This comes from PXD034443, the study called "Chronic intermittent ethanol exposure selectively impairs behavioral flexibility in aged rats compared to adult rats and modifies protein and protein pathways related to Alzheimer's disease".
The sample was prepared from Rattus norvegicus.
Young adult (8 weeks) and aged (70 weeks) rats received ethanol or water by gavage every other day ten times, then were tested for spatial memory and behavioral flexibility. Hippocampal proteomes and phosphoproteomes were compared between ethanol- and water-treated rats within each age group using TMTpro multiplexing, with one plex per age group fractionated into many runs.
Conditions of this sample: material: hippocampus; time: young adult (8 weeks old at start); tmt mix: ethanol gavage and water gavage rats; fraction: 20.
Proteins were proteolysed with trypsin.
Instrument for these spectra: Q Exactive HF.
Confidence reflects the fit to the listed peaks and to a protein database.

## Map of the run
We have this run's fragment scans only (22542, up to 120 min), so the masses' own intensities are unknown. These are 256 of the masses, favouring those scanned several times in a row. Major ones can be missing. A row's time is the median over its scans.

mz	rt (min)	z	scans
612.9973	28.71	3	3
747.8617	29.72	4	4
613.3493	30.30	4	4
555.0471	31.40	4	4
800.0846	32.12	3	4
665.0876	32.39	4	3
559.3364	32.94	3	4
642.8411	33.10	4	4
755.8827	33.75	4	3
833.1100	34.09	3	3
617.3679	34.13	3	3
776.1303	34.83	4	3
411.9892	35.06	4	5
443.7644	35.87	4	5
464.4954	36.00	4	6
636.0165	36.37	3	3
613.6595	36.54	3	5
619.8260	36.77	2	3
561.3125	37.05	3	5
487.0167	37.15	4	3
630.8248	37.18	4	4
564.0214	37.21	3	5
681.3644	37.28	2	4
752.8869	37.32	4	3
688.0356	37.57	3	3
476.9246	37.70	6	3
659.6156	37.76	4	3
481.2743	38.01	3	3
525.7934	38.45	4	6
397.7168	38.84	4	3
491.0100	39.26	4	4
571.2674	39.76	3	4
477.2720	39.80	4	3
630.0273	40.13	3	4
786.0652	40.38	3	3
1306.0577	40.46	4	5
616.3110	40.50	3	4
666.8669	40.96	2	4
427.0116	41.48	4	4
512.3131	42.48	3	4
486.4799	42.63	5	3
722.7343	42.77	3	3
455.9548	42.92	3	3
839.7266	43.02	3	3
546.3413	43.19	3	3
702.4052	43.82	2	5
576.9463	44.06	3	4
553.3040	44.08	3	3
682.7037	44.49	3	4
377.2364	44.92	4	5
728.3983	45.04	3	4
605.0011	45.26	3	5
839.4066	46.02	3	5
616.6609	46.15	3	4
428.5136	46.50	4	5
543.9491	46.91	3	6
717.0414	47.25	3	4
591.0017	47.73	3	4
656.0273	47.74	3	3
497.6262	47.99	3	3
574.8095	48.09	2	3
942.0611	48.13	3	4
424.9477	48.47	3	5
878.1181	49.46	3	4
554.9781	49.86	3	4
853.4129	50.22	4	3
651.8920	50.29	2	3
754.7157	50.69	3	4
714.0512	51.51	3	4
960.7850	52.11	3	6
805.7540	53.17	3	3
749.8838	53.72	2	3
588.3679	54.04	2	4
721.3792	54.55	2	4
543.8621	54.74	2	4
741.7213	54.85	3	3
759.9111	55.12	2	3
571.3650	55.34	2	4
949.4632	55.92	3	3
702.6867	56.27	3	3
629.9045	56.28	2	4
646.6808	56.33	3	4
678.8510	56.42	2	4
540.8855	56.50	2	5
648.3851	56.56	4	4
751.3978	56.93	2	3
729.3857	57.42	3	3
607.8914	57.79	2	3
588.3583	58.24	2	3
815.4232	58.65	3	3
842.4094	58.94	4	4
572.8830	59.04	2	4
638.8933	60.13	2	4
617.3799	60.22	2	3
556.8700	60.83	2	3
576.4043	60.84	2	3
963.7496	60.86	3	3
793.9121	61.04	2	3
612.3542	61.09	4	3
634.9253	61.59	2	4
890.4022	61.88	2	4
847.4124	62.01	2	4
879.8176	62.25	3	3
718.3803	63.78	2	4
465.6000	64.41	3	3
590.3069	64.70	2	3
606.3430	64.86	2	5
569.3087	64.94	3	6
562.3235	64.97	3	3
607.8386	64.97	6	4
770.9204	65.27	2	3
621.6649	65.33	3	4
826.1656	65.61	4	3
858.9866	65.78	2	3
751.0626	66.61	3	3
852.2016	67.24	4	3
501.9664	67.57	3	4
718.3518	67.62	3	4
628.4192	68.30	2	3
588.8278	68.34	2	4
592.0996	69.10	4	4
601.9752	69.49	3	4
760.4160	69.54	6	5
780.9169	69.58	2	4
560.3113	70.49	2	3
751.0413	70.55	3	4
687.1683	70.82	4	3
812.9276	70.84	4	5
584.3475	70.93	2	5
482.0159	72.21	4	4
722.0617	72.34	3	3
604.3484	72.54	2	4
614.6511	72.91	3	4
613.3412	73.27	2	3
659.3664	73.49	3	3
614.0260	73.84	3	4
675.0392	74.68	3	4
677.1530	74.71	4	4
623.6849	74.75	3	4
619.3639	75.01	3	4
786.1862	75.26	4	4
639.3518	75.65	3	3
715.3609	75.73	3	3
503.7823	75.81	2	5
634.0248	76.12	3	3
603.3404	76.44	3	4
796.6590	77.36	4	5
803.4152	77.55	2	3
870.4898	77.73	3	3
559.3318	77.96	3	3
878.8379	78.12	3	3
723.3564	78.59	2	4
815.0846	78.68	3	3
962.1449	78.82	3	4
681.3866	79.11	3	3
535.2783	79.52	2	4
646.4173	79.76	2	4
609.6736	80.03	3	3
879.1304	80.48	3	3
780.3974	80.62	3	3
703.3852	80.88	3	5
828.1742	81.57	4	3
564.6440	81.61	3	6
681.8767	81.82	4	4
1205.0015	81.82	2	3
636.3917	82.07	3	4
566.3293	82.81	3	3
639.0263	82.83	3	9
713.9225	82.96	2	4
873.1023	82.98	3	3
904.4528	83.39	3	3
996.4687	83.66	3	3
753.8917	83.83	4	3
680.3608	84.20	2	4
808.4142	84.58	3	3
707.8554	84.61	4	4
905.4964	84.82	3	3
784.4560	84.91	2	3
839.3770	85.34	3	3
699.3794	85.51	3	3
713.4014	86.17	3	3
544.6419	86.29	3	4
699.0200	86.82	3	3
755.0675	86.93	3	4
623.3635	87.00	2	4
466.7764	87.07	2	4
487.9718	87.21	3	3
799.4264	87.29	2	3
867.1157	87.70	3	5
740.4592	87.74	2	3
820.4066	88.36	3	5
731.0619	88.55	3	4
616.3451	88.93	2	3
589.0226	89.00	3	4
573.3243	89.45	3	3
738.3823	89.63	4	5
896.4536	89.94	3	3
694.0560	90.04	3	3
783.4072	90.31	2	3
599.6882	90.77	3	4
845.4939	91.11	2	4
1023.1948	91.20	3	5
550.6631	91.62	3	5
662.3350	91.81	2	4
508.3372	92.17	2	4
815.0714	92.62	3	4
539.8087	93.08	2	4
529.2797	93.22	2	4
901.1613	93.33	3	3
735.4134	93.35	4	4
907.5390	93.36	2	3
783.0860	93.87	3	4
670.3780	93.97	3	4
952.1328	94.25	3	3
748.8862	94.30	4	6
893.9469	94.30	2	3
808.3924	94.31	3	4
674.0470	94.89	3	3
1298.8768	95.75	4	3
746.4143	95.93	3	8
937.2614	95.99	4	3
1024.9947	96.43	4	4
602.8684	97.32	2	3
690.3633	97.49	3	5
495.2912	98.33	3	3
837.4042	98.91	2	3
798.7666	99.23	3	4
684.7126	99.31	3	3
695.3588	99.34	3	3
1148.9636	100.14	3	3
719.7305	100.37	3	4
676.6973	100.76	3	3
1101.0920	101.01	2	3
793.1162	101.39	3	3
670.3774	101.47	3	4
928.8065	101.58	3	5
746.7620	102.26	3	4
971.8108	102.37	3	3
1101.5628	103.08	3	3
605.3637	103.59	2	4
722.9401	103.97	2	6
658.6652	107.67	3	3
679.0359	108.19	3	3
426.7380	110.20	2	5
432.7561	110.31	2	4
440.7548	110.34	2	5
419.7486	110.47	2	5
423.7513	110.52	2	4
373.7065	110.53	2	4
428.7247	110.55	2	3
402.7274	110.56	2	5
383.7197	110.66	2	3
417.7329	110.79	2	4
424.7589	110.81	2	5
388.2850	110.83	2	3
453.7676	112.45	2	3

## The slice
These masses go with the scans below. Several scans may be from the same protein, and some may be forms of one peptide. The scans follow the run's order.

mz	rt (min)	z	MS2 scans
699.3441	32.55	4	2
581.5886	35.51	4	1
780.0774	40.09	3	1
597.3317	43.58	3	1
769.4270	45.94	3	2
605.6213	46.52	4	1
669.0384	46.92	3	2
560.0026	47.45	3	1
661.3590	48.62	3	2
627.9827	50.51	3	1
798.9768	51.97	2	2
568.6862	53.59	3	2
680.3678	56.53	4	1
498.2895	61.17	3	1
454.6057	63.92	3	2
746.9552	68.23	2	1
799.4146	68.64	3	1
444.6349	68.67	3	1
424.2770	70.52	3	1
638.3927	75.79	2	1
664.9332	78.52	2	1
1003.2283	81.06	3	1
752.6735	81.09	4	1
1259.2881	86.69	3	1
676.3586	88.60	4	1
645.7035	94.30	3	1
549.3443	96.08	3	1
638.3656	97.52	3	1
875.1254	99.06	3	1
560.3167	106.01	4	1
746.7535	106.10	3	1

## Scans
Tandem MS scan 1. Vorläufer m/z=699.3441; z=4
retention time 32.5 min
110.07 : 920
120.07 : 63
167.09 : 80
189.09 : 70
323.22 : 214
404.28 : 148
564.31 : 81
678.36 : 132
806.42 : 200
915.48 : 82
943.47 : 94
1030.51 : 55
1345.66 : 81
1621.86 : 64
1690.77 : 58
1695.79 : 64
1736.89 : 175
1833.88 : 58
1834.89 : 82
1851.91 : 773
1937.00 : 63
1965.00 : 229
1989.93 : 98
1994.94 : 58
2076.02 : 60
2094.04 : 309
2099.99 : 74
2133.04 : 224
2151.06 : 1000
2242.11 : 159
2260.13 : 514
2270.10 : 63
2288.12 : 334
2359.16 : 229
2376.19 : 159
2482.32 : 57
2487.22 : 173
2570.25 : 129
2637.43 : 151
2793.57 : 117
Candidate: no confident match

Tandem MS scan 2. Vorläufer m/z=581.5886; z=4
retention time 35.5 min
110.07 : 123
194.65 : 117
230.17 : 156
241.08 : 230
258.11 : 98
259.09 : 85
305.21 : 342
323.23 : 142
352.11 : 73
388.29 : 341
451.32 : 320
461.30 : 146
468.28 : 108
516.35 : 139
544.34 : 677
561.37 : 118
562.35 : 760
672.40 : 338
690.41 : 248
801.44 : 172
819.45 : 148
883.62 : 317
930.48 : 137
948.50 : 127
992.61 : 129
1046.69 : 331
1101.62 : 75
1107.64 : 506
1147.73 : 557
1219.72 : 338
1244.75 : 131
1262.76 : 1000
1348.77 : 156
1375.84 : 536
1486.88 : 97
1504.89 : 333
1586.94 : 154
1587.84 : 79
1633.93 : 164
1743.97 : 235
Candidate: EK[TMTpro]QEEIDTYK[TMTpro]K[TMTpro]
Certainty: secure, 99%
Close rivals: -
Protein: ELKS/Rab6-interacting/CAST family member 1 (Erc1, Q811U3)
Peak labels: internal EE-18 at 241.08, internal QE at 258.11, internal EE at 259.09, cleaved tag at 305.21, y1 at 451.32, b2-18 at 544.34, internal K[TMTpro]Q at 561.37, b2 at 562.35, b3-18 at 672.40, b3 at 690.41, b4-18 at 801.44, b4 at 819.45, y2 at 883.62, b5-18 at 930.48, b5 at 948.50, y3 at 1046.69, y4 at 1147.73, y5-18 at 1244.75, y5 at 1262.76, y6 at 1375.84, y7-18 at 1486.88, y7 at 1504.89, y8 at 1633.93, y9-18 at 1743.97

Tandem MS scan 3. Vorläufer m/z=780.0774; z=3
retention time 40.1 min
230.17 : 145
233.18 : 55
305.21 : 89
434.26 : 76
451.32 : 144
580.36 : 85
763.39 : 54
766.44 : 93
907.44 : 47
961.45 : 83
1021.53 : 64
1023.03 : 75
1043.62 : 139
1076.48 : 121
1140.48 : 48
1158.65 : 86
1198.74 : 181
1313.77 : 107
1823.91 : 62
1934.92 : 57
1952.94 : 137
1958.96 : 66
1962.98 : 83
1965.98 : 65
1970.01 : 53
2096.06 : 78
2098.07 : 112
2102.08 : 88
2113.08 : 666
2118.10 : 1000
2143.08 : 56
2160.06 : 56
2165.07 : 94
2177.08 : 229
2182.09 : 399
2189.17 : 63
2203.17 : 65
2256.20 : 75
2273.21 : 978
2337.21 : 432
Candidate: [TMTpro]-ENSQM[Oxidation]DDK[TMTpro]WEK[TMTpro]
Certainty: probable, 90%
Close rivals: -
Protein: Vacuolar protein sorting-associated protein 35 (Vps35, A0A8I6AI89)
Peak labels: cleaved tag at 305.21, b1 at 434.26, y1 at 451.32, y2 at 580.36, b4 at 763.39, y3 at 766.44, b6-64 at 961.45, b7-64 at 1076.48, b7 at 1140.48, y4 at 1198.74, y5 at 1313.77, b10-64 at 1823.91

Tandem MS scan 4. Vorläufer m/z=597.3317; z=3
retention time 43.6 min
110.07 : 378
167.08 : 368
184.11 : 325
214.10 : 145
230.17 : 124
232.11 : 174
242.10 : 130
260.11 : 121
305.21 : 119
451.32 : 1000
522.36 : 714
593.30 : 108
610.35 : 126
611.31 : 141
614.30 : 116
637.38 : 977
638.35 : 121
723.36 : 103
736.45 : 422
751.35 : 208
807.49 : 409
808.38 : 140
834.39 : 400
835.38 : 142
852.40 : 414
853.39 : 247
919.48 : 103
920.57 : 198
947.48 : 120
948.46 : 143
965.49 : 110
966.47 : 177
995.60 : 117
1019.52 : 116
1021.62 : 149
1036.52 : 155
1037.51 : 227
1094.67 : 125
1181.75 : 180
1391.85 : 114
Candidate: QMLTASHTLAVDAK[TMTpro]
Certainty: secure, 99%
Close rivals: -
Protein: Protein-tyrosine kinase 2-beta (Ptk2b, P70600)
Peak labels: imm. H at 110.07, a2 at 232.11, b2-18 at 242.10, b2 at 260.11, cleaved tag at 305.21, y1 at 451.32, y2 at 522.36, b6-18 at 614.30, y3 at 637.38, y4 at 736.45, b7-18 at 751.35, y5 at 807.49, b8-18 at 852.40, b8-17 at 853.39, y6 at 920.57, b9-18 at 965.49, b9-17 at 966.47, y7 at 1021.62, b10-18 at 1036.52, b10-17 at 1037.51

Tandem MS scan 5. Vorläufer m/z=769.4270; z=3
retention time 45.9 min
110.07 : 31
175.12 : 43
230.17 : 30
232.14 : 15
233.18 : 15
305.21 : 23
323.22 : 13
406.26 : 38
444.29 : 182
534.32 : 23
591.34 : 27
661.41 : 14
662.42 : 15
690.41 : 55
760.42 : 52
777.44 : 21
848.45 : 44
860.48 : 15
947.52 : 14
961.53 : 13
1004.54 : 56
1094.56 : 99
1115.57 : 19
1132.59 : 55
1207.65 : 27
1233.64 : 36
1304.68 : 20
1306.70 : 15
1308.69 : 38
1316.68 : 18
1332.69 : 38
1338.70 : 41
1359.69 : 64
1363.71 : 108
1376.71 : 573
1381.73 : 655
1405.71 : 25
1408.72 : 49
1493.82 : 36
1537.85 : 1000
Candidate: no reliable match

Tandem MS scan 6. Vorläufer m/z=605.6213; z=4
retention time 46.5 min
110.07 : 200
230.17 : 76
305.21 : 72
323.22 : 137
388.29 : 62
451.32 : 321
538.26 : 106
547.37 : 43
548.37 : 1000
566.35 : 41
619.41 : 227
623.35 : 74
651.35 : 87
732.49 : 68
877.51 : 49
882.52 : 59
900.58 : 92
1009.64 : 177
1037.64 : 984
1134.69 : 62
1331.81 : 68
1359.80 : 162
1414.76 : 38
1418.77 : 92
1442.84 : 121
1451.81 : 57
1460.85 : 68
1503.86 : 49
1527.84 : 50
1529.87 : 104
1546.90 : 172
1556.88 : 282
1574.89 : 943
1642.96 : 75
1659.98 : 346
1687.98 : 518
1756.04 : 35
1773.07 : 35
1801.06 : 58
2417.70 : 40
Candidate: [TMTpro]-YK[TMTpro]HPPQTNLLAPK[TMTpro]
Certainty: secure, 99%
Close rivals: -
Protein: Protein-tyrosine kinase 2-beta (Ptk2b, P70600)
Peak labels: imm. H at 110.07, cleaved tag at 305.21, y1 at 451.32, internal PPQTN at 538.26, y2 at 548.37, y3 at 619.41, internal PPQTNL at 651.35, y4 at 732.49, b2 at 900.58, a3 at 1009.64, b3 at 1037.64, b4 at 1134.69, a6 at 1331.81, b6 at 1359.80, b7-18 at 1442.84, b7 at 1460.85, a8 at 1546.90, b8-18 at 1556.88, b8 at 1574.89, a9 at 1659.98, b9 at 1687.98, a10 at 1773.07, b10 at 1801.06

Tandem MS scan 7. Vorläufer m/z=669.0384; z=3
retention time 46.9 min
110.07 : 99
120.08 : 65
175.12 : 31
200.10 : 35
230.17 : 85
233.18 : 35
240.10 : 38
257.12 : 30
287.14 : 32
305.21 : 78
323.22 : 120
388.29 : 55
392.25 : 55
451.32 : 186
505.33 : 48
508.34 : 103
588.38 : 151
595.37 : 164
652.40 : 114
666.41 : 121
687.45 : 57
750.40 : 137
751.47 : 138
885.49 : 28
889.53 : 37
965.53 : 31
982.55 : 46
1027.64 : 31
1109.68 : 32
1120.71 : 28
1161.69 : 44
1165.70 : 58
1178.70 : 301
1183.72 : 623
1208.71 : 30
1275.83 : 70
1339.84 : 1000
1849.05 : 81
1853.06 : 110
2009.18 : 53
Candidate: QSAQLTALAAQQQASGK[TMTpro]
Certainty: probable, 85%
Close rivals: -
Protein: Synapse-associated protein 1 (Syap1, A6K2N4)
Peak labels: b3 at 287.14, cleaved tag at 305.21, y1 at 451.32, y2 at 508.34, y3 at 595.37, y4 at 666.41

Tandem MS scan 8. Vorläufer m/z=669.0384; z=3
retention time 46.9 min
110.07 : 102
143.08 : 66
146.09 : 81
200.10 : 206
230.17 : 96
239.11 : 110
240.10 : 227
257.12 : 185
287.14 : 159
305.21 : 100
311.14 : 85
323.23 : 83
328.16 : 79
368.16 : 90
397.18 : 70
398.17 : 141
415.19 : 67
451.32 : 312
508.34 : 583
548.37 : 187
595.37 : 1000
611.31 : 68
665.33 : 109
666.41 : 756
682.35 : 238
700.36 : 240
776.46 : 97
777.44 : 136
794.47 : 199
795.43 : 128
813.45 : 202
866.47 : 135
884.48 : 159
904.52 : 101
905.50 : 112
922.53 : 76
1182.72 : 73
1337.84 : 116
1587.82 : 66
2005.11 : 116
Same precursor as scan 7 and at about the same time. The peaks in common include scan 7's b3, y1, y2, y3 and y4.
Candidate: QSAQLTALAAQQQASGK[TMTpro]
Certainty: secure, 99%
Close rivals: -
Protein: Synapse-associated protein 1 (Syap1, A6K2N4)
Peak labels: internal AA at 143.08, internal AQ at 200.10, internal QQ at 257.12, b3 at 287.14, cleaved tag at 305.21, internal AQQ at 328.16, b4-18 at 397.18, b4-17 at 398.17, b4 at 415.19, y1 at 451.32, y2 at 508.34, y3 at 595.37, b6-18 at 611.31, y4 at 666.41, b7-18 at 682.35, b7 at 700.36, y5-18 at 776.46, y5-17 at 777.44, y5 at 794.47, b8 at 813.45, b9-18 at 866.47, b9 at 884.48, y6-18 at 904.52, y6-17 at 905.50, y6 at 922.53, parent at 2005.11

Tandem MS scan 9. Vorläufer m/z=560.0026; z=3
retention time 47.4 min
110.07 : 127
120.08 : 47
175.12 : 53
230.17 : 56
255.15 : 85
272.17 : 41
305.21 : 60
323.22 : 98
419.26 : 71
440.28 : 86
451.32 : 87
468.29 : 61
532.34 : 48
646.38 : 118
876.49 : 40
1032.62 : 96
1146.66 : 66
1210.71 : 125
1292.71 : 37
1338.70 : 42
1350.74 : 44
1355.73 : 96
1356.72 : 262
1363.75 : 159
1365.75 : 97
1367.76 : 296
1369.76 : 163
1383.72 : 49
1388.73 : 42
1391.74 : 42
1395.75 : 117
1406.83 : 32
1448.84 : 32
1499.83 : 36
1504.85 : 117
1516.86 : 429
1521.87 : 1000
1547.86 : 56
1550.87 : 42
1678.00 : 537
Candidate: no peptide assigned

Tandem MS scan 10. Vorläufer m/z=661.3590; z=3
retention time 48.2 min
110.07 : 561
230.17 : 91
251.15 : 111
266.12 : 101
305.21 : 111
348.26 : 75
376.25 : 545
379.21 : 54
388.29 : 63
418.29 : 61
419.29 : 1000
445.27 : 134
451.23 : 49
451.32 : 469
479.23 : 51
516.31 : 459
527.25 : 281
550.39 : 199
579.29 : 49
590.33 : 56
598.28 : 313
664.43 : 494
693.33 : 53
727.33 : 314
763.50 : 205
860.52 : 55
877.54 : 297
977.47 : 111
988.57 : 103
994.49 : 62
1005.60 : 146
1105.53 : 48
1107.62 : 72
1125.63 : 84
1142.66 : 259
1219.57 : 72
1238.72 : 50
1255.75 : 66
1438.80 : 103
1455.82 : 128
Candidate: [TMTpro]-AC[Trioxidation]AELHQNVNVK[TMTpro]
Certainty: probable, 90%
Close rivals: -
Protein: Vacuolar protein sorting-associated protein 35 (Vps35, A0A8I6AI89)
Peak labels: imm. H at 110.07, internal LH at 251.15, internal HQ at 266.12, cleaved tag at 305.21, a1 at 348.26, b1 at 376.25, internal LHQ at 379.21, internal AELH at 451.23, y1 at 451.32, internal HQNV at 479.23, b2 at 527.25, y2 at 550.39, b3 at 598.28, y3 at 664.43, b4 at 727.33, y4 at 763.50, y5-17 at 860.52, y5 at 877.54, b6 at 977.47, y6-17 at 988.57, y6 at 1005.60, b7 at 1105.53, y7-17 at 1125.63, y7 at 1142.66, b8 at 1219.57, y8-17 at 1238.72, y8 at 1255.75, y10-17 at 1438.80, y10 at 1455.82

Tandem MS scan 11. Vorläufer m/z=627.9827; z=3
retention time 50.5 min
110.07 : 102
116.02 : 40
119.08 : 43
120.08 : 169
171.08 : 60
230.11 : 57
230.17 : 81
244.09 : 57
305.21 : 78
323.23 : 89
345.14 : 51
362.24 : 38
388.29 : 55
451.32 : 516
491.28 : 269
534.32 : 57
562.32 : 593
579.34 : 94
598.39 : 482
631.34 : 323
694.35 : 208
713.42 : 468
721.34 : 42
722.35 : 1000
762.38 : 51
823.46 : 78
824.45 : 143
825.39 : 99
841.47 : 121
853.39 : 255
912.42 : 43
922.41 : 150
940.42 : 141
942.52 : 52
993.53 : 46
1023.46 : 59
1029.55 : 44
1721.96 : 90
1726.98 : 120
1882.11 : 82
Candidate: [TMTpro]-GEAC[Carbamidomethyl]MSTQDFK[TMTpro]
Certainty: secure, 99%
Close rivals: -
Protein: Membrane-associated guanylate kinase, WW and PDZ domain-containing protein 3 (Magi3, Q9JK71)
Peak labels: imm. F at 120.08, internal TQ at 230.11, internal QD at 244.09, cleaved tag at 305.21, internal TQD at 345.14, b1 at 362.24, y1 at 451.32, b2 at 491.28, a3 at 534.32, b3 at 562.32, y2 at 598.39, a4 at 694.35, y3 at 713.42, b4 at 722.35, y4-18 at 823.46, y4-17 at 824.45, a5 at 825.39, y4 at 841.47, b5 at 853.39, a6 at 912.42, b6-18 at 922.41, b6 at 940.42, y5 at 942.52, b7-18 at 1023.46, y6 at 1029.55

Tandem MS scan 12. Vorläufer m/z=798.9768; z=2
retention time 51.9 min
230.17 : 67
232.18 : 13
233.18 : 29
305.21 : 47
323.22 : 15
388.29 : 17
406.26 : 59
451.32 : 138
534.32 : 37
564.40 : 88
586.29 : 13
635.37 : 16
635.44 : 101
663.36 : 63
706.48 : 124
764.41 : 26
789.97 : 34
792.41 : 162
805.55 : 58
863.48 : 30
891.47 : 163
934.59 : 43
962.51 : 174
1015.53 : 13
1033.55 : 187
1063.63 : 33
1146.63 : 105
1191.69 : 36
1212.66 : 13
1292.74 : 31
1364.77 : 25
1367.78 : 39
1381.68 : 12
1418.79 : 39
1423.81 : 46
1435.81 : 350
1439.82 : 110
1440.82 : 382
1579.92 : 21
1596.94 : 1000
Candidate: [TMTpro]-TQEEVAALK[TMTpro]
Certainty: secure, 99%
Close rivals: -
Protein: ELKS/Rab6-interacting/CAST family member 1 (Erc1, Q811U3)
Peak labels: cleaved tag at 305.21, b1 at 406.26, y1 at 451.32, b2 at 534.32, y2 at 564.40, a3 at 635.37, y3 at 635.44, b3 at 663.36, y4 at 706.48, a4 at 764.41, parent-18^2 at 789.97, b4 at 792.41, y5 at 805.55, a5 at 863.48, b5 at 891.47, y6 at 934.59, b6 at 962.51, b7-18 at 1015.53, b7 at 1033.55, y7 at 1063.63, b8 at 1146.63, y8 at 1191.69, parent at 1596.94

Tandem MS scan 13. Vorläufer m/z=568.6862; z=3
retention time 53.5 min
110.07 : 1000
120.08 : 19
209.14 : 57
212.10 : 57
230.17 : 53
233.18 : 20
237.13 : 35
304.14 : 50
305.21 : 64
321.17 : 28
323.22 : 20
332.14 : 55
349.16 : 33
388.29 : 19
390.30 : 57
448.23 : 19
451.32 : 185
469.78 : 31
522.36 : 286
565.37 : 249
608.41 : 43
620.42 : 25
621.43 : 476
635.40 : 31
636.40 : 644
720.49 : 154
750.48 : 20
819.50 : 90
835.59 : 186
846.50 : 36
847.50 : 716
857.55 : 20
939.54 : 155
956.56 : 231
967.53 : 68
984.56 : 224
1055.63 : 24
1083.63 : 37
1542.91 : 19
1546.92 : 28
Candidate: [TMTpro]-IFAPNHVVAK[TMTpro]
Certainty: secure, 99%
Close rivals: -
Protein: Large ribosomal subunit protein eL20 (Rpl18a, P62718)
Peak labels: imm. H at 110.07, imm. F at 120.08, internal HV-28 at 209.14, internal PN at 212.10, internal HV at 237.13, cleaved tag at 305.21, internal PNH at 349.16, a1 at 390.30, internal PNHV at 448.23, y1 at 451.32, y2 at 522.36, b2 at 565.37, a3 at 608.41, y3 at 621.43, b3 at 636.40, y4 at 720.49, a5 at 819.50, b5 at 847.50, y5 at 857.55, a6 at 956.56, b6-17 at 967.53, b6 at 984.56, a7 at 1055.63, b7 at 1083.63

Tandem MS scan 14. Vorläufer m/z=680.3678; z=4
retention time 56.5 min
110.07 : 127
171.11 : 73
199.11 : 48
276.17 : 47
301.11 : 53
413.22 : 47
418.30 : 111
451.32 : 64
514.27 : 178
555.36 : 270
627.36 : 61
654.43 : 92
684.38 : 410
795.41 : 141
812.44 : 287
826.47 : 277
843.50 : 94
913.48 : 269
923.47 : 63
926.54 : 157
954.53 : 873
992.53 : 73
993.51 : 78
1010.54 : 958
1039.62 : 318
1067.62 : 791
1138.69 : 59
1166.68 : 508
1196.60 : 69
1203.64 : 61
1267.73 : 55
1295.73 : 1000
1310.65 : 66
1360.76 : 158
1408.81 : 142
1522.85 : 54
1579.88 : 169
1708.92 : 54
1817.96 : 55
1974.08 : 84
Candidate: [TMTpro]-IHVGDQIVEINGEPTQGITHTR
Certainty: secure, 99%
Close rivals: -
Protein: Membrane-associated guanylate kinase, WW and PDZ domain-containing protein 3 (Magi3, Q9JK71)
Peak labels: imm. H at 110.07, internal GI at 171.11, internal PT at 199.11, y2 at 276.17, internal GDQ at 301.11, y3 at 413.22, b1 at 418.30, y4 at 514.27, b2 at 555.36, y5 at 627.36, b3 at 654.43, y6 at 684.38, y7-17 at 795.41, y7 at 812.44, b5 at 826.47, y8 at 913.48, a6 at 926.54, b6 at 954.53, y9-18 at 992.53, y9-17 at 993.51, y9 at 1010.54, a7 at 1039.62, b7 at 1067.62, a8 at 1138.69, b8 at 1166.68, y11 at 1196.60, a9 at 1267.73, b9 at 1295.73, y12 at 1310.65, b10 at 1408.81, b11 at 1522.85, b12 at 1579.88, b13 at 1708.92

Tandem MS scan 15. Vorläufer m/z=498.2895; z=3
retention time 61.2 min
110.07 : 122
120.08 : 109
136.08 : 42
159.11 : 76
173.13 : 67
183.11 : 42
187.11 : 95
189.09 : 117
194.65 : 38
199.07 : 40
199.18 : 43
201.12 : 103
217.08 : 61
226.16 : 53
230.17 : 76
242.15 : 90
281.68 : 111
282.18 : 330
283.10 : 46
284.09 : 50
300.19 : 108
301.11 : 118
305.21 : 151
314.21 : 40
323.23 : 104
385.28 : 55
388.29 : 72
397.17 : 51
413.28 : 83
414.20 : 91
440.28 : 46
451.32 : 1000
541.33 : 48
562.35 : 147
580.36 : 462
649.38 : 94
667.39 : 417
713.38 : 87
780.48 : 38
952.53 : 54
Candidate: VSLLQGDLSEK[TMTpro]
Certainty: secure, 99%
Close rivals: -
Protein: ELKS/Rab6-interacting/CAST family member 1 (Erc1, Q811U3)
Peak labels: a2 at 159.11, internal SL-28 at 173.13, internal SL-18 at 183.11, b2 at 187.11, internal SE-28 at 189.09, internal SE-18 at 199.07, internal SL at 201.12, internal SE at 217.08, y1^2 at 226.16, internal LQ at 242.15, y2-18^2 at 281.68, b3-18 at 282.18, b3 at 300.19, internal QGD at 301.11, cleaved tag at 305.21, internal SLL at 314.21, a4 at 385.28, b4 at 413.28, internal LQGD at 414.20, y1 at 451.32, b5 at 541.33, y2-18 at 562.35, y2 at 580.36, y3-18 at 649.38, y3 at 667.39, b7 at 713.38, y4 at 780.48, y6 at 952.53

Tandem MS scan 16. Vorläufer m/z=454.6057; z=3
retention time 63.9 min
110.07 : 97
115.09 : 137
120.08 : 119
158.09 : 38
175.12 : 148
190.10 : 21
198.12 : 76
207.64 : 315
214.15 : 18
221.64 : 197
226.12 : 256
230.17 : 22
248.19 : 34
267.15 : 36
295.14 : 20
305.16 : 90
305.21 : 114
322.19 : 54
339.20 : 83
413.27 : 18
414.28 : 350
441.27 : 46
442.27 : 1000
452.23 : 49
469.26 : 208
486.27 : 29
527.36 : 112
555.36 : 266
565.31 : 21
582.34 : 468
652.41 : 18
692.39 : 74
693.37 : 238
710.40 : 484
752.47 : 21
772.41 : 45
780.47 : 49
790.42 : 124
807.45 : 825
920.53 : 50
Candidate: [TMTpro]-HLPQIFFR
Certainty: secure, 99%
Close rivals: -
Protein: Ral GTPase-activating protein subunit beta (Ralgapb, P86410)
Peak labels: imm. H at 110.07, imm. F at 120.08, y1-17 at 158.09, y1 at 175.12, internal PQ-28 at 198.12, b1^2 at 221.64, internal PQ at 226.12, internal FF-28 at 267.15, internal FF at 295.14, y2-17 at 305.16, cleaved tag at 305.21, y2 at 322.19, internal LPQ at 339.20, a1 at 414.28, b1 at 442.27, y3-17 at 452.23, y3 at 469.26, internal PQIF at 486.27, a2 at 527.36, b2 at 555.36, y4-17 at 565.31, y4 at 582.34, b3 at 652.41, y5-17 at 693.37, y5 at 710.40, a4 at 752.47, b4 at 780.47, y6-17 at 790.42, y6 at 807.45, y7 at 920.53

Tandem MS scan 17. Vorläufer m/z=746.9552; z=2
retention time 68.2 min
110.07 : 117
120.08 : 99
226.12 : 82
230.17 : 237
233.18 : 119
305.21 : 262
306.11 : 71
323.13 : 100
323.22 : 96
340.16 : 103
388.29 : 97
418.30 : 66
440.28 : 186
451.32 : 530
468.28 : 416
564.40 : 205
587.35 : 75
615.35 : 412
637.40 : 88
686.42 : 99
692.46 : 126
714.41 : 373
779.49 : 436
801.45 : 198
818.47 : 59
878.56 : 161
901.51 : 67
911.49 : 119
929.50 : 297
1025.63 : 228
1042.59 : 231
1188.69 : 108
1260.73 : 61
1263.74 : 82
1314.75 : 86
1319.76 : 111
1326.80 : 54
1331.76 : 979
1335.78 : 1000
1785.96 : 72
Candidate: [TMTpro]-YFVSQLK[TMTpro]
Certainty: secure, 99%
Close rivals: -
Protein: Large ribosomal subunit protein eL20 (Rpl18a, P62718)
Peak labels: imm. F at 120.08, cleaved tag at 305.21, a1 at 440.28, y1 at 451.32, b1 at 468.28, y2 at 564.40, a2 at 587.35, b2 at 615.35, a3 at 686.42, y3 at 692.46, b3 at 714.41, y4 at 779.49, b4 at 801.45, y5 at 878.56, a5 at 901.51, b5-18 at 911.49, b5 at 929.50, y6 at 1025.63, b6 at 1042.59

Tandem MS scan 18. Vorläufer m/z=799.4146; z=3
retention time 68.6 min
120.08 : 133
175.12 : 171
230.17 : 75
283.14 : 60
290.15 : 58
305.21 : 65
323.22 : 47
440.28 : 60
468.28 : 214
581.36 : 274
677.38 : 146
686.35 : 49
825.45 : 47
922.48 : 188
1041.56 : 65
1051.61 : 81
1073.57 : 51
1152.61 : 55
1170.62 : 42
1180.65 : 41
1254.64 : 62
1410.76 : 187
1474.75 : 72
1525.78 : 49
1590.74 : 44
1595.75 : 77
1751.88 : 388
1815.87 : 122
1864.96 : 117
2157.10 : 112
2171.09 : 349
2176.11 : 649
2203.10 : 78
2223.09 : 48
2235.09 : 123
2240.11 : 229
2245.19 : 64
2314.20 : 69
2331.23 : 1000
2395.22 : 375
Candidate: [TMTpro]-YLPEDFM[Oxidation]ESLK[TMTpro]EDR
Certainty: secure, 99%
Close rivals: -
Protein: Protein-tyrosine kinase 2-beta (Ptk2b, P70600)
Peak labels: imm. F at 120.08, y1 at 175.12, y2 at 290.15, cleaved tag at 305.21, a1 at 440.28, b1 at 468.28, b2 at 581.36, internal K[TMTpro]ED at 677.38, b5 at 922.48, y6 at 1051.61, y7 at 1180.65, y9-64 at 1410.76, y9 at 1474.75, y10-64 at 1525.78, y12-64 at 1751.88, y12 at 1815.87, y13-64 at 1864.96

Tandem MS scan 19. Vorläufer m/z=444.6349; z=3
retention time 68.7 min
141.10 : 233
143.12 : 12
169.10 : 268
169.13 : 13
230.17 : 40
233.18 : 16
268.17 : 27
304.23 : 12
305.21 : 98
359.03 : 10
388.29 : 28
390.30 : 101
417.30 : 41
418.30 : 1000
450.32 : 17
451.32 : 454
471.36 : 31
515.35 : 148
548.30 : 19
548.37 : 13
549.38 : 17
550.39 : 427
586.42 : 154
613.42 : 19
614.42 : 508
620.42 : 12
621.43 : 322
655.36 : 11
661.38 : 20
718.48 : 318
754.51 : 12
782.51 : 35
Candidate: [TMTpro]-LPVPAVK[TMTpro]
Certainty: secure, 98%
Close rivals: -
Protein: Carnitine O-palmitoyltransferase 1, liver isoform (Cpt1a, P32198)
Peak labels: internal PA-28 at 141.10, internal PA at 169.10, internal VPA at 268.17, cleaved tag at 305.21, a1 at 390.30, b1 at 418.30, y1 at 451.32, b2 at 515.35, y2 at 550.39, a3 at 586.42, b3 at 614.42, y3 at 621.43, y4 at 718.48, a5 at 754.51, b5 at 782.51

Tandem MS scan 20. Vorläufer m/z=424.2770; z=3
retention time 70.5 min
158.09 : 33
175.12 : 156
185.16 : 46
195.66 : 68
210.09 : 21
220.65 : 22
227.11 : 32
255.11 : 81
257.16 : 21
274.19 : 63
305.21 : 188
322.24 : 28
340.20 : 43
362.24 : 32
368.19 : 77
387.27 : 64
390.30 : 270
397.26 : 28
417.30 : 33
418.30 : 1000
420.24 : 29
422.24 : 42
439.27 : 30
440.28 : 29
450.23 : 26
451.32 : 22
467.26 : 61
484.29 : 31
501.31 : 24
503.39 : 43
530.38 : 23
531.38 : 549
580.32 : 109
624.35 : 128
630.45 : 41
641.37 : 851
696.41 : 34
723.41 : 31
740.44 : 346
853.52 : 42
Candidate: [TMTpro]-ILVGT[Dehydrated]NLVR
Certainty: probable, 90%
Close rivals: -
Protein: Vacuolar protein sorting-associated protein 35 (Vps35, A0A8I6AI89)
Peak labels: y1-17 at 158.09, y1 at 175.12, internal GT[Dehydrated]N at 255.11, y2-17 at 257.16, y2 at 274.19, cleaved tag at 305.21, internal GT[Dehydrated]NL at 368.19, y3 at 387.27, a1 at 390.30, b1 at 418.30, y4-17 at 484.29, y4 at 501.31, a2 at 503.39, b2 at 531.38, y6-17 at 624.35, b3 at 630.45, y6 at 641.37, y7-17 at 723.41, y7 at 740.44, y8 at 853.52

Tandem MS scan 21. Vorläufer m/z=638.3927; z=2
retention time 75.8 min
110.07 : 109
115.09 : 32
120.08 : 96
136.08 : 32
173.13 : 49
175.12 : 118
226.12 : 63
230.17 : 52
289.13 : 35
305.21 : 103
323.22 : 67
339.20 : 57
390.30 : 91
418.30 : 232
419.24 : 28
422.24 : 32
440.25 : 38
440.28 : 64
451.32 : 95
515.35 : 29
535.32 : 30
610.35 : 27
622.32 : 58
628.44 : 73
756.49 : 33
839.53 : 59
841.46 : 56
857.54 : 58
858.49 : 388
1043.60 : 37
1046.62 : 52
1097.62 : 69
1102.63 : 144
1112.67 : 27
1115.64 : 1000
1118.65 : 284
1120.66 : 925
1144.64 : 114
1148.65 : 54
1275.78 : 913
Candidate: [TMTpro]-LPLQTIMR
Certainty: secure, 99%
Close rivals: -
Protein: HID1 domain containing (Hid1, D4A0C3)
Peak labels: y1 at 175.12, y2-17 at 289.13, cleaved tag at 305.21, internal PLQ at 339.20, a1 at 390.30, b1 at 418.30, y3 at 419.24, internal PLQT at 440.25, b2 at 515.35, b3 at 628.44, b4 at 756.49, b5-18 at 839.53, y7-17 at 841.46, b5 at 857.54, y7 at 858.49, parent at 1275.78

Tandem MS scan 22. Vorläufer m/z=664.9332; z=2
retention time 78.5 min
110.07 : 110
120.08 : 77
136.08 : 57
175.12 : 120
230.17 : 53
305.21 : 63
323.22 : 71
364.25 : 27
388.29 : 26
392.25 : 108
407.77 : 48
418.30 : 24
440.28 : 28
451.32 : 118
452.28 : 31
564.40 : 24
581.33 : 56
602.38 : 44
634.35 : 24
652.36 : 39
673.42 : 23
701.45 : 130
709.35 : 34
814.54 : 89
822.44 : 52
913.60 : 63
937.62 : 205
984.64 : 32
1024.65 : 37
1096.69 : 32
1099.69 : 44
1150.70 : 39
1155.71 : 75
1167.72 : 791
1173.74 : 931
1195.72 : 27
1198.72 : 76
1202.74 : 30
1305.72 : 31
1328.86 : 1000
Candidate: [TMTpro]-SPLVLVAVAR
Certainty: secure, 99%
Close rivals: -
Protein: Vacuolar fusion protein MON1 homolog (Mon1a, B1WC06)
Peak labels: y1 at 175.12, cleaved tag at 305.21, b1 at 392.25, b3 at 602.38, b4 at 701.45, b5 at 814.54, b6 at 913.60, y9 at 937.62, b7 at 984.64, parent at 1328.86

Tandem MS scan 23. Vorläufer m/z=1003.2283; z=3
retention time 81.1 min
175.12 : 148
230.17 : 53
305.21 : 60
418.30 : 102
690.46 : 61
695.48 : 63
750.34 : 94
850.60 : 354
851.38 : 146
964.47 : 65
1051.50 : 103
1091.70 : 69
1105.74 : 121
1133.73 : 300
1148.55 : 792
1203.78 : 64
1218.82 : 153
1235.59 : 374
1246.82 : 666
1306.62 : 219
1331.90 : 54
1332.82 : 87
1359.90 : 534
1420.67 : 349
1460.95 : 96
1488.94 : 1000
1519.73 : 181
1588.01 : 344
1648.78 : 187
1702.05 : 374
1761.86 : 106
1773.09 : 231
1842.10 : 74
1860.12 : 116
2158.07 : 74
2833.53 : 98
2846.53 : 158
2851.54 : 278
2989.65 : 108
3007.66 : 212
Candidate: [TMTpro]-LK[TMTpro]PWLIEVNASPSLTSSTANDR
Certainty: secure, 99%
Close rivals: -
Protein: Polyglutamylase complex subunit TTLL1 (Ttll1, Q5PPI9)
Peak labels: y1 at 175.12, cleaved tag at 305.21, b1 at 418.30, y7 at 750.34, b2 at 850.60, y8 at 851.38, y9 at 964.47, y10 at 1051.50, a4 at 1105.74, b4 at 1133.73, y11 at 1148.55, a5 at 1218.82, y12 at 1235.59, b5 at 1246.82, y13 at 1306.62, a6 at 1331.90, b6 at 1359.90, y14 at 1420.67, a7 at 1460.95, b7 at 1488.94, y15 at 1519.73, b8 at 1588.01, y16 at 1648.78, b9 at 1702.05, y17 at 1761.86, b10 at 1773.09, b11-18 at 1842.10, b11 at 1860.12, y20 at 2158.07, parent at 3007.66

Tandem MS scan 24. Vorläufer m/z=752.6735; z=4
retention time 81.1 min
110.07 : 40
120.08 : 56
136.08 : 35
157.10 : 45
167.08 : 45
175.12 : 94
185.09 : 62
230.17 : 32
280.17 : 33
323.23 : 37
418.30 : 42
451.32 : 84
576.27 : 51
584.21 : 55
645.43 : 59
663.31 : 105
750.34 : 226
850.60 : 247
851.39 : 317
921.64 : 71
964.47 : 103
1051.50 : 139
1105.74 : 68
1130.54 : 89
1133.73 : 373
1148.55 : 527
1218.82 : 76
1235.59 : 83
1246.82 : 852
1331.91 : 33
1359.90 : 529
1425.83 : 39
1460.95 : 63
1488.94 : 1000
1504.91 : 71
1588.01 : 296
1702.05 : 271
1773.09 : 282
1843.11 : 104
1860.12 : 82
The same neutral mass as scan 23, in a different charge state and at about the same time. The peaks in common include that scan's b11, y1, y7, y8, y9, y10, y11 and y12.
Candidate: [TMTpro]-LK[TMTpro]PWLIEVNASPSLTSSTANDR
Certainty: secure, 99%
Close rivals: -
Protein: Polyglutamylase complex subunit TTLL1 (Ttll1, Q5PPI9)
Peak labels: internal SP-28 at 157.10, internal SP-18 at 167.08, y1 at 175.12, internal SP at 185.09, b1 at 418.30, y5 at 576.27, y6 at 663.31, y7 at 750.34, b2 at 850.60, y8 at 851.39, y9 at 964.47, y10 at 1051.50, a4 at 1105.74, y11-18 at 1130.54, b4 at 1133.73, y11 at 1148.55, a5 at 1218.82, y12 at 1235.59, b5 at 1246.82, a6 at 1331.91, b6 at 1359.90, a7 at 1460.95, b7 at 1488.94, b8 at 1588.01, b9 at 1702.05, b10 at 1773.09, b11-17 at 1843.11, b11 at 1860.12

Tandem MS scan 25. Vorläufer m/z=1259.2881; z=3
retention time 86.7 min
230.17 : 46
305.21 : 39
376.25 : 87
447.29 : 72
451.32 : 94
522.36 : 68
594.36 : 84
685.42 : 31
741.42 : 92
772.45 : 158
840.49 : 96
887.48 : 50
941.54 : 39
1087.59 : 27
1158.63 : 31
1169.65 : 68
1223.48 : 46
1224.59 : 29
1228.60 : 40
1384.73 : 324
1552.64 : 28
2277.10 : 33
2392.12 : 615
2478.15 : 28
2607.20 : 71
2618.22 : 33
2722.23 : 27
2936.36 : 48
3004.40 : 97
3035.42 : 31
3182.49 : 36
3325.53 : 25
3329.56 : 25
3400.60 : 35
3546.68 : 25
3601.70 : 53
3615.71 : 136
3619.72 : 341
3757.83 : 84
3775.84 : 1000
Candidate: [TMTpro]-AAFFVTLDESEQGYREEDPEASIDSYAK[TMTpro]
Certainty: secure, 99%
Close rivals: -
Protein: Carnitine O-palmitoyltransferase 1, liver isoform (Cpt1a, P32198)
Peak labels: cleaved tag at 305.21, b1 at 376.25, b2 at 447.29, y1 at 451.32, y2 at 522.36, b3 at 594.36, y3 at 685.42, b4 at 741.42, y4 at 772.45, b5 at 840.49, y5 at 887.48, b6 at 941.54, y7 at 1087.59, y8 at 1158.63, b8 at 1169.65, y10 at 1384.73, b17 at 2277.10, b18 at 2392.12, y19 at 2478.15, y20 at 2607.20, b20 at 2618.22, y21 at 2722.23, y23 at 2936.36, b24 at 3004.40, y24 at 3035.42, y25 at 3182.49, b27 at 3325.53, y26 at 3329.56, y27 at 3400.60, parent at 3775.84

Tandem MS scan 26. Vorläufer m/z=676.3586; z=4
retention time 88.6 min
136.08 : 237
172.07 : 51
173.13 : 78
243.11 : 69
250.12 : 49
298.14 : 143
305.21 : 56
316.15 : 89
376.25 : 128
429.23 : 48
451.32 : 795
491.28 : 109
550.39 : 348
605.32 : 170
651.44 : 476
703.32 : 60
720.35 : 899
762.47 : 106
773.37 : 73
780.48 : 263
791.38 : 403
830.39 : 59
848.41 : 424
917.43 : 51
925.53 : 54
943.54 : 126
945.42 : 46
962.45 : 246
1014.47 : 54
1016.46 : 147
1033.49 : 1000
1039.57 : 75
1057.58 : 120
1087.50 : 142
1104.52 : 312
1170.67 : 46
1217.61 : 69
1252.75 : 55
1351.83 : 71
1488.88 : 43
Candidate: [TMTpro]-ADNDAGNAAIDSLLNYETVK[TMTpro]
Certainty: secure, 99%
Close rivals: -
Protein: Iron-sulfur clusters transporter ABCB7, mitochondrial (Abcb7, Q704E8)
Peak labels: imm. Y at 136.08, internal GN at 172.07, internal AGN at 243.11, internal IDS-18 at 298.14, cleaved tag at 305.21, internal IDS at 316.15, b1 at 376.25, internal IDSL at 429.23, y1 at 451.32, b2 at 491.28, y2 at 550.39, b3 at 605.32, y3 at 651.44, b4-17 at 703.32, b4 at 720.35, y4-18 at 762.47, b5-18 at 773.37, y4 at 780.48, b5 at 791.38, b6-18 at 830.39, b6 at 848.41, y5-18 at 925.53, y5 at 943.54, b7-17 at 945.42, b7 at 962.45, b8-17 at 1016.46, b8 at 1033.49, y6-18 at 1039.57, y6 at 1057.58, b9-17 at 1087.50, b9 at 1104.52, y7 at 1170.67, b10 at 1217.61

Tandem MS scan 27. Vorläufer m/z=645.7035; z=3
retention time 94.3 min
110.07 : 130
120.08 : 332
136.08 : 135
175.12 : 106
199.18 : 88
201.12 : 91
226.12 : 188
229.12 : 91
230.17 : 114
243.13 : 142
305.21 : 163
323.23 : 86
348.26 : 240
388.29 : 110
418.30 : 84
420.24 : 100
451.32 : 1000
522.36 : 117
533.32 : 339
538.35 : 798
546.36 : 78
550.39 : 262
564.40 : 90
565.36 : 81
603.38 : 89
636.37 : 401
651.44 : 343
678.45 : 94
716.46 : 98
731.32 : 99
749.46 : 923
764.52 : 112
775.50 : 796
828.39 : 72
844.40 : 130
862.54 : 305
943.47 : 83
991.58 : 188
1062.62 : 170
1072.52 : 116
Candidate: LSTANDEIVEVLLSK[TMTpro]
Certainty: secure, 99%
Close rivals: -
Protein: Regulator of MON1-CCZ1 complex (Rmc1, Q5PPI8)
Peak labels: b2 at 201.12, cleaved tag at 305.21, y1 at 451.32, y2 at 538.35, y7^2 at 546.36, y3 at 651.44, b7 at 731.32, y4 at 764.52, b8 at 844.40, b9 at 943.47, b10 at 1072.52

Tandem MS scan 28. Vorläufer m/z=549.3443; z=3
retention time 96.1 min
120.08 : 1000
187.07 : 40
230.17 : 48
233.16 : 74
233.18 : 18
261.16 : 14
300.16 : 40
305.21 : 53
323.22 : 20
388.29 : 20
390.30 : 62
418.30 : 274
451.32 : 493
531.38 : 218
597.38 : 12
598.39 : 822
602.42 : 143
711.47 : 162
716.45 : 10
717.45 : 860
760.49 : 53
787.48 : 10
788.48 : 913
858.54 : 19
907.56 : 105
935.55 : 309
Candidate: [TMTpro]-IIADAFLFK[TMTpro]
Certainty: secure, 99%
Close rivals: -
Protein: Isopentenyl-diphosphate Delta-isomerase 1 (Idi1, O35760)
Peak labels: imm. F at 120.08, internal AD at 187.07, internal FL-28 at 233.16, internal FL at 261.16, internal IAD at 300.16, cleaved tag at 305.21, a1 at 390.30, b1 at 418.30, y1 at 451.32, b2 at 531.38, y2 at 598.39, b3 at 602.42, y3 at 711.47, b4 at 717.45, a5 at 760.49, b5 at 788.48, y4 at 858.54, a6 at 907.56, b6 at 935.55

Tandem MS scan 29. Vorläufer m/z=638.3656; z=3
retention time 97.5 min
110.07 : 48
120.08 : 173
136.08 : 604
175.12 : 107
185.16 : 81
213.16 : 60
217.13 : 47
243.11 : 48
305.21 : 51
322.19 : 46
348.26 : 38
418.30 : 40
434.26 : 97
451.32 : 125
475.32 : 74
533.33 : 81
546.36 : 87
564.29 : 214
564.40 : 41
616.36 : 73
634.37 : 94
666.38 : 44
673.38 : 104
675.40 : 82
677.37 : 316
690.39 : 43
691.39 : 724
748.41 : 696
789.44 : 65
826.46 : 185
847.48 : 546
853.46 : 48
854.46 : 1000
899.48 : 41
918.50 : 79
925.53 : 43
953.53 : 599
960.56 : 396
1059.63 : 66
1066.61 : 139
Candidate: [TMTpro]-EVTGYVLVALNQFR
Certainty: secure, 99%
Close rivals: -
Protein: Receptor tyrosine-protein kinase erbB-4 (Erbb4, Q62956)
Peak labels: imm. F at 120.08, imm. Y at 136.08, y1 at 175.12, internal VL-28 at 185.16, internal VL at 213.16, internal NQ at 243.11, cleaved tag at 305.21, y2 at 322.19, b1 at 434.26, b2 at 533.33, y4 at 564.29, b3-18 at 616.36, b3 at 634.37, b4-18 at 673.38, y5 at 677.37, b4 at 691.39, y6 at 748.41, a5 at 826.46, y7 at 847.48, b5 at 854.46, a6 at 925.53, b6 at 953.53, y8 at 960.56, y9 at 1059.63, b7 at 1066.61

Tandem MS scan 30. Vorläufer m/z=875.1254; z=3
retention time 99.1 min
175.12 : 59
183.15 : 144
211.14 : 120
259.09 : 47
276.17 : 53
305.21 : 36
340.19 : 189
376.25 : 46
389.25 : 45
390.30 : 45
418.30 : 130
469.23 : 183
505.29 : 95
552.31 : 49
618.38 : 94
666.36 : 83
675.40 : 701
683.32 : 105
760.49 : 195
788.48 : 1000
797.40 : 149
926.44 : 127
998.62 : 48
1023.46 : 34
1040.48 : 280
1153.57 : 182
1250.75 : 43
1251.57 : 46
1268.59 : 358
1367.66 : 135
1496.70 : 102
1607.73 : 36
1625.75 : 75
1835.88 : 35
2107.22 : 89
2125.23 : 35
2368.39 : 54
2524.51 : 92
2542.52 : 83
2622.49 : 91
Candidate: [TMTpro]-AELGIPLEEVDLNEMNYLTR
Certainty: secure, 99%
Close rivals: -
Protein: Isopentenyl-diphosphate Delta-isomerase 1 (Idi1, O35760)
Peak labels: y1 at 175.12, internal IP-28 at 183.15, internal IP at 211.14, internal EE at 259.09, y2 at 276.17, cleaved tag at 305.21, internal PLE at 340.19, b1 at 376.25, y3 at 389.25, internal PLEE at 469.23, b2 at 505.29, y4 at 552.31, b3 at 618.38, y5 at 666.36, b4 at 675.40, internal PLEEVD at 683.32, a5 at 760.49, b5 at 788.48, y6 at 797.40, y7 at 926.44, b7 at 998.62, y8-17 at 1023.46, y8 at 1040.48, y9 at 1153.57, y10-17 at 1251.57, y10 at 1268.59, y11 at 1367.66, y12 at 1496.70, y13-18 at 1607.73, y13 at 1625.75, y15 at 1835.88

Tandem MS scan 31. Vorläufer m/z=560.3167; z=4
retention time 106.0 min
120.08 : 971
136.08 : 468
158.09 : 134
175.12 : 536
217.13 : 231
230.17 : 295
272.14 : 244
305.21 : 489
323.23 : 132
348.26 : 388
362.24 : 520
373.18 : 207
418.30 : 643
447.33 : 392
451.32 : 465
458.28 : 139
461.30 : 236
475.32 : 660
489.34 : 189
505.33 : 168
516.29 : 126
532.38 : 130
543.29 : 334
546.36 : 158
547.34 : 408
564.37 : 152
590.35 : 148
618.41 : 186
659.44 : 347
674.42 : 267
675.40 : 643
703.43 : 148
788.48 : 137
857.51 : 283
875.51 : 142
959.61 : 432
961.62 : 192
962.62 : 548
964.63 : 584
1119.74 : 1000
Candidate: [TMTpro]-VADLYELVQYAGNIIPR
Certainty: probable, 90%
Close rivals: -
Protein: Vacuolar protein sorting-associated protein 35 (Vps35, A0A8I6AI89)
Peak labels: imm. Y at 136.08, y1-17 at 158.09, y1 at 175.12, cleaved tag at 305.21, a2 at 447.33, b2 at 475.32, y9^2 at 516.29, b3 at 590.35, b4 at 703.43

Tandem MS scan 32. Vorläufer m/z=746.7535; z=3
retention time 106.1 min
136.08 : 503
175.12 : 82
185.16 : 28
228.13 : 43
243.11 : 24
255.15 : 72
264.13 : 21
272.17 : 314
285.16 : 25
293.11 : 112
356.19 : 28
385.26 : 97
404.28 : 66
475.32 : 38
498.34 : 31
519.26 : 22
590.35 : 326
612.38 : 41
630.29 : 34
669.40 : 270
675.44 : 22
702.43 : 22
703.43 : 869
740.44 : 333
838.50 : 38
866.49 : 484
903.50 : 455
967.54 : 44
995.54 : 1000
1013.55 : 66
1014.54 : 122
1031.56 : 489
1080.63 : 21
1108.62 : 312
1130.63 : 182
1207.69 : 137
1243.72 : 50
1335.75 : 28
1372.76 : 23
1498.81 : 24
Same neutral mass as scan 31, at another charge and at about the same time. Shared peaks include scan 31's b2, b3, b4 and y1.
Candidate: [TMTpro]-VADLYELVQYAGNIIPR
Certainty: secure, 99%
Close rivals: -
Protein: Vacuolar protein sorting-associated protein 35 (Vps35, A0A8I6AI89)
Peak labels: imm. Y at 136.08, y1 at 175.12, internal VQ at 228.13, internal AGN at 243.11, y2-17 at 255.15, y2 at 272.17, internal GNI at 285.16, internal YE at 293.11, internal AGNI at 356.19, y3 at 385.26, b1 at 404.28, b2 at 475.32, y4 at 498.34, b3 at 590.35, y5 at 612.38, y6 at 669.40, a4 at 675.44, b4 at 703.43, y7 at 740.44, a5 at 838.50, b5 at 866.49, y8 at 903.50, a6 at 967.54, b6 at 995.54, y9-17 at 1014.54, y9 at 1031.56, a7 at 1080.63, b7 at 1108.62, y10 at 1130.63, b8 at 1207.69, y11 at 1243.72, b9 at 1335.75, y12 at 1372.76, b10 at 1498.81

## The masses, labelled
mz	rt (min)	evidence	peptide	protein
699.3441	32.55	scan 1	not assigned	-
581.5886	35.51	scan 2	EK[TMTpro]QEEIDTYK[TMTpro]K[TMTpro]	Erc1
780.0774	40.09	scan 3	[TMTpro]-ENSQM[Oxidation]DDK[TMTpro]WEK[TMTpro]	Vps35
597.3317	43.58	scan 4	QMLTASHTLAVDAK[TMTpro]	Ptk2b
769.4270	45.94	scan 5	not assigned	-
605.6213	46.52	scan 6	[TMTpro]-YK[TMTpro]HPPQTNLLAPK[TMTpro]	Ptk2b
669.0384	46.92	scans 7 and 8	QSAQLTALAAQQQASGK[TMTpro]	Syap1
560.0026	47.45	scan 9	not assigned	-
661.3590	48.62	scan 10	[TMTpro]-AC[Trioxidation]AELHQNVNVK[TMTpro]	Vps35
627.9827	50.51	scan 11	[TMTpro]-GEAC[Carbamidomethyl]MSTQDFK[TMTpro]	Magi3
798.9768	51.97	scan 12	[TMTpro]-TQEEVAALK[TMTpro]	Erc1
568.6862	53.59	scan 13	[TMTpro]-IFAPNHVVAK[TMTpro]	Rpl18a
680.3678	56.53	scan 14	[TMTpro]-IHVGDQIVEINGEPTQGITHTR	Magi3
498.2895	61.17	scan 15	VSLLQGDLSEK[TMTpro]	Erc1
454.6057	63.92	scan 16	[TMTpro]-HLPQIFFR	Ralgapb
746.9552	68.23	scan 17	[TMTpro]-YFVSQLK[TMTpro]	Rpl18a
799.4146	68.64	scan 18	[TMTpro]-YLPEDFM[Oxidation]ESLK[TMTpro]EDR	Ptk2b
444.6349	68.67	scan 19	[TMTpro]-LPVPAVK[TMTpro]	Cpt1a
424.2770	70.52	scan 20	[TMTpro]-ILVGT[Dehydrated]NLVR	Vps35
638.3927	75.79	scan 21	[TMTpro]-LPLQTIMR	Hid1
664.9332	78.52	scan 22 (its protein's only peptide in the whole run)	[TMTpro]-SPLVLVAVAR	Mon1a (rests on one peptide)
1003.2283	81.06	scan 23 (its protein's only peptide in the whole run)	[TMTpro]-LK[TMTpro]PWLIEVNASPSLTSSTANDR	Ttll1 (rests on one peptide)
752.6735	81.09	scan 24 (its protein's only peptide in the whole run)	[TMTpro]-LK[TMTpro]PWLIEVNASPSLTSSTANDR	Ttll1 (rests on one peptide)
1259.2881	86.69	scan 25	[TMTpro]-AAFFVTLDESEQGYREEDPEASIDSYAK[TMTpro]	Cpt1a
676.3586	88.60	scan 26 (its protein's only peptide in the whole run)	[TMTpro]-ADNDAGNAAIDSLLNYETVK[TMTpro]	Abcb7 (rests on one peptide)
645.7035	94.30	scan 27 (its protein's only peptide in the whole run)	LSTANDEIVEVLLSK[TMTpro]	Rmc1 (rests on one peptide)
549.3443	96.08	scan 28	[TMTpro]-IIADAFLFK[TMTpro]	Idi1
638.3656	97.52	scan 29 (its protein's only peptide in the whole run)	[TMTpro]-EVTGYVLVALNQFR	Erbb4 (rests on one peptide)
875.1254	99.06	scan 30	[TMTpro]-AELGIPLEEVDLNEMNYLTR	Idi1
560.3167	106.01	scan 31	[TMTpro]-VADLYELVQYAGNIIPR	Vps35
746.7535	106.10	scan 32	[TMTpro]-VADLYELVQYAGNIIPR	Vps35

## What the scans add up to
- Scans 2, 12 and 15: 3 peptides of ELKS/Rab6-interacting/CAST family member 1 (Erc1, Q811U3). These scans cover residues 614-624, 633-643 and 886-894 of its 948 residues.
- Scans 3, 10, 20, 31 and 32: 4 peptides of Vacuolar protein sorting-associated protein 35 (Vps35, A0A8I6AI89). These scans cover residues 91-107, 218-226, 285-296 and 545-555 of its 796 residues.
- Scans 4, 6 and 18: 3 peptides of Protein-tyrosine kinase 2-beta (Ptk2b, P70600). These scans cover residues 135-148, 722-734 and 975-988 of its 1009 residues.
- Scans 11 and 14: 2 peptides of Membrane-associated guanylate kinase, WW and PDZ domain-containing protein 3 (Magi3, Q9JK71). These scans cover residues 525-535 and 1063-1084 of its 1470 residues.
- Scans 13 and 17: 2 peptides of Large ribosomal subunit protein eL20 (Rpl18a, P62718). These scans cover residues 32-41 and 46-52 of its 176 residues.
- Scans 19 and 25: 2 peptides of Carnitine O-palmitoyltransferase 1, liver isoform (Cpt1a, P32198). These scans cover residues 174-180 and 414-441 of its 773 residues.
- Scans 28 and 30: 2 peptides of Isopentenyl-diphosphate Delta-isomerase 1 (Idi1, O35760). These scans cover residues 114-133 and 199-207 of its 227 residues.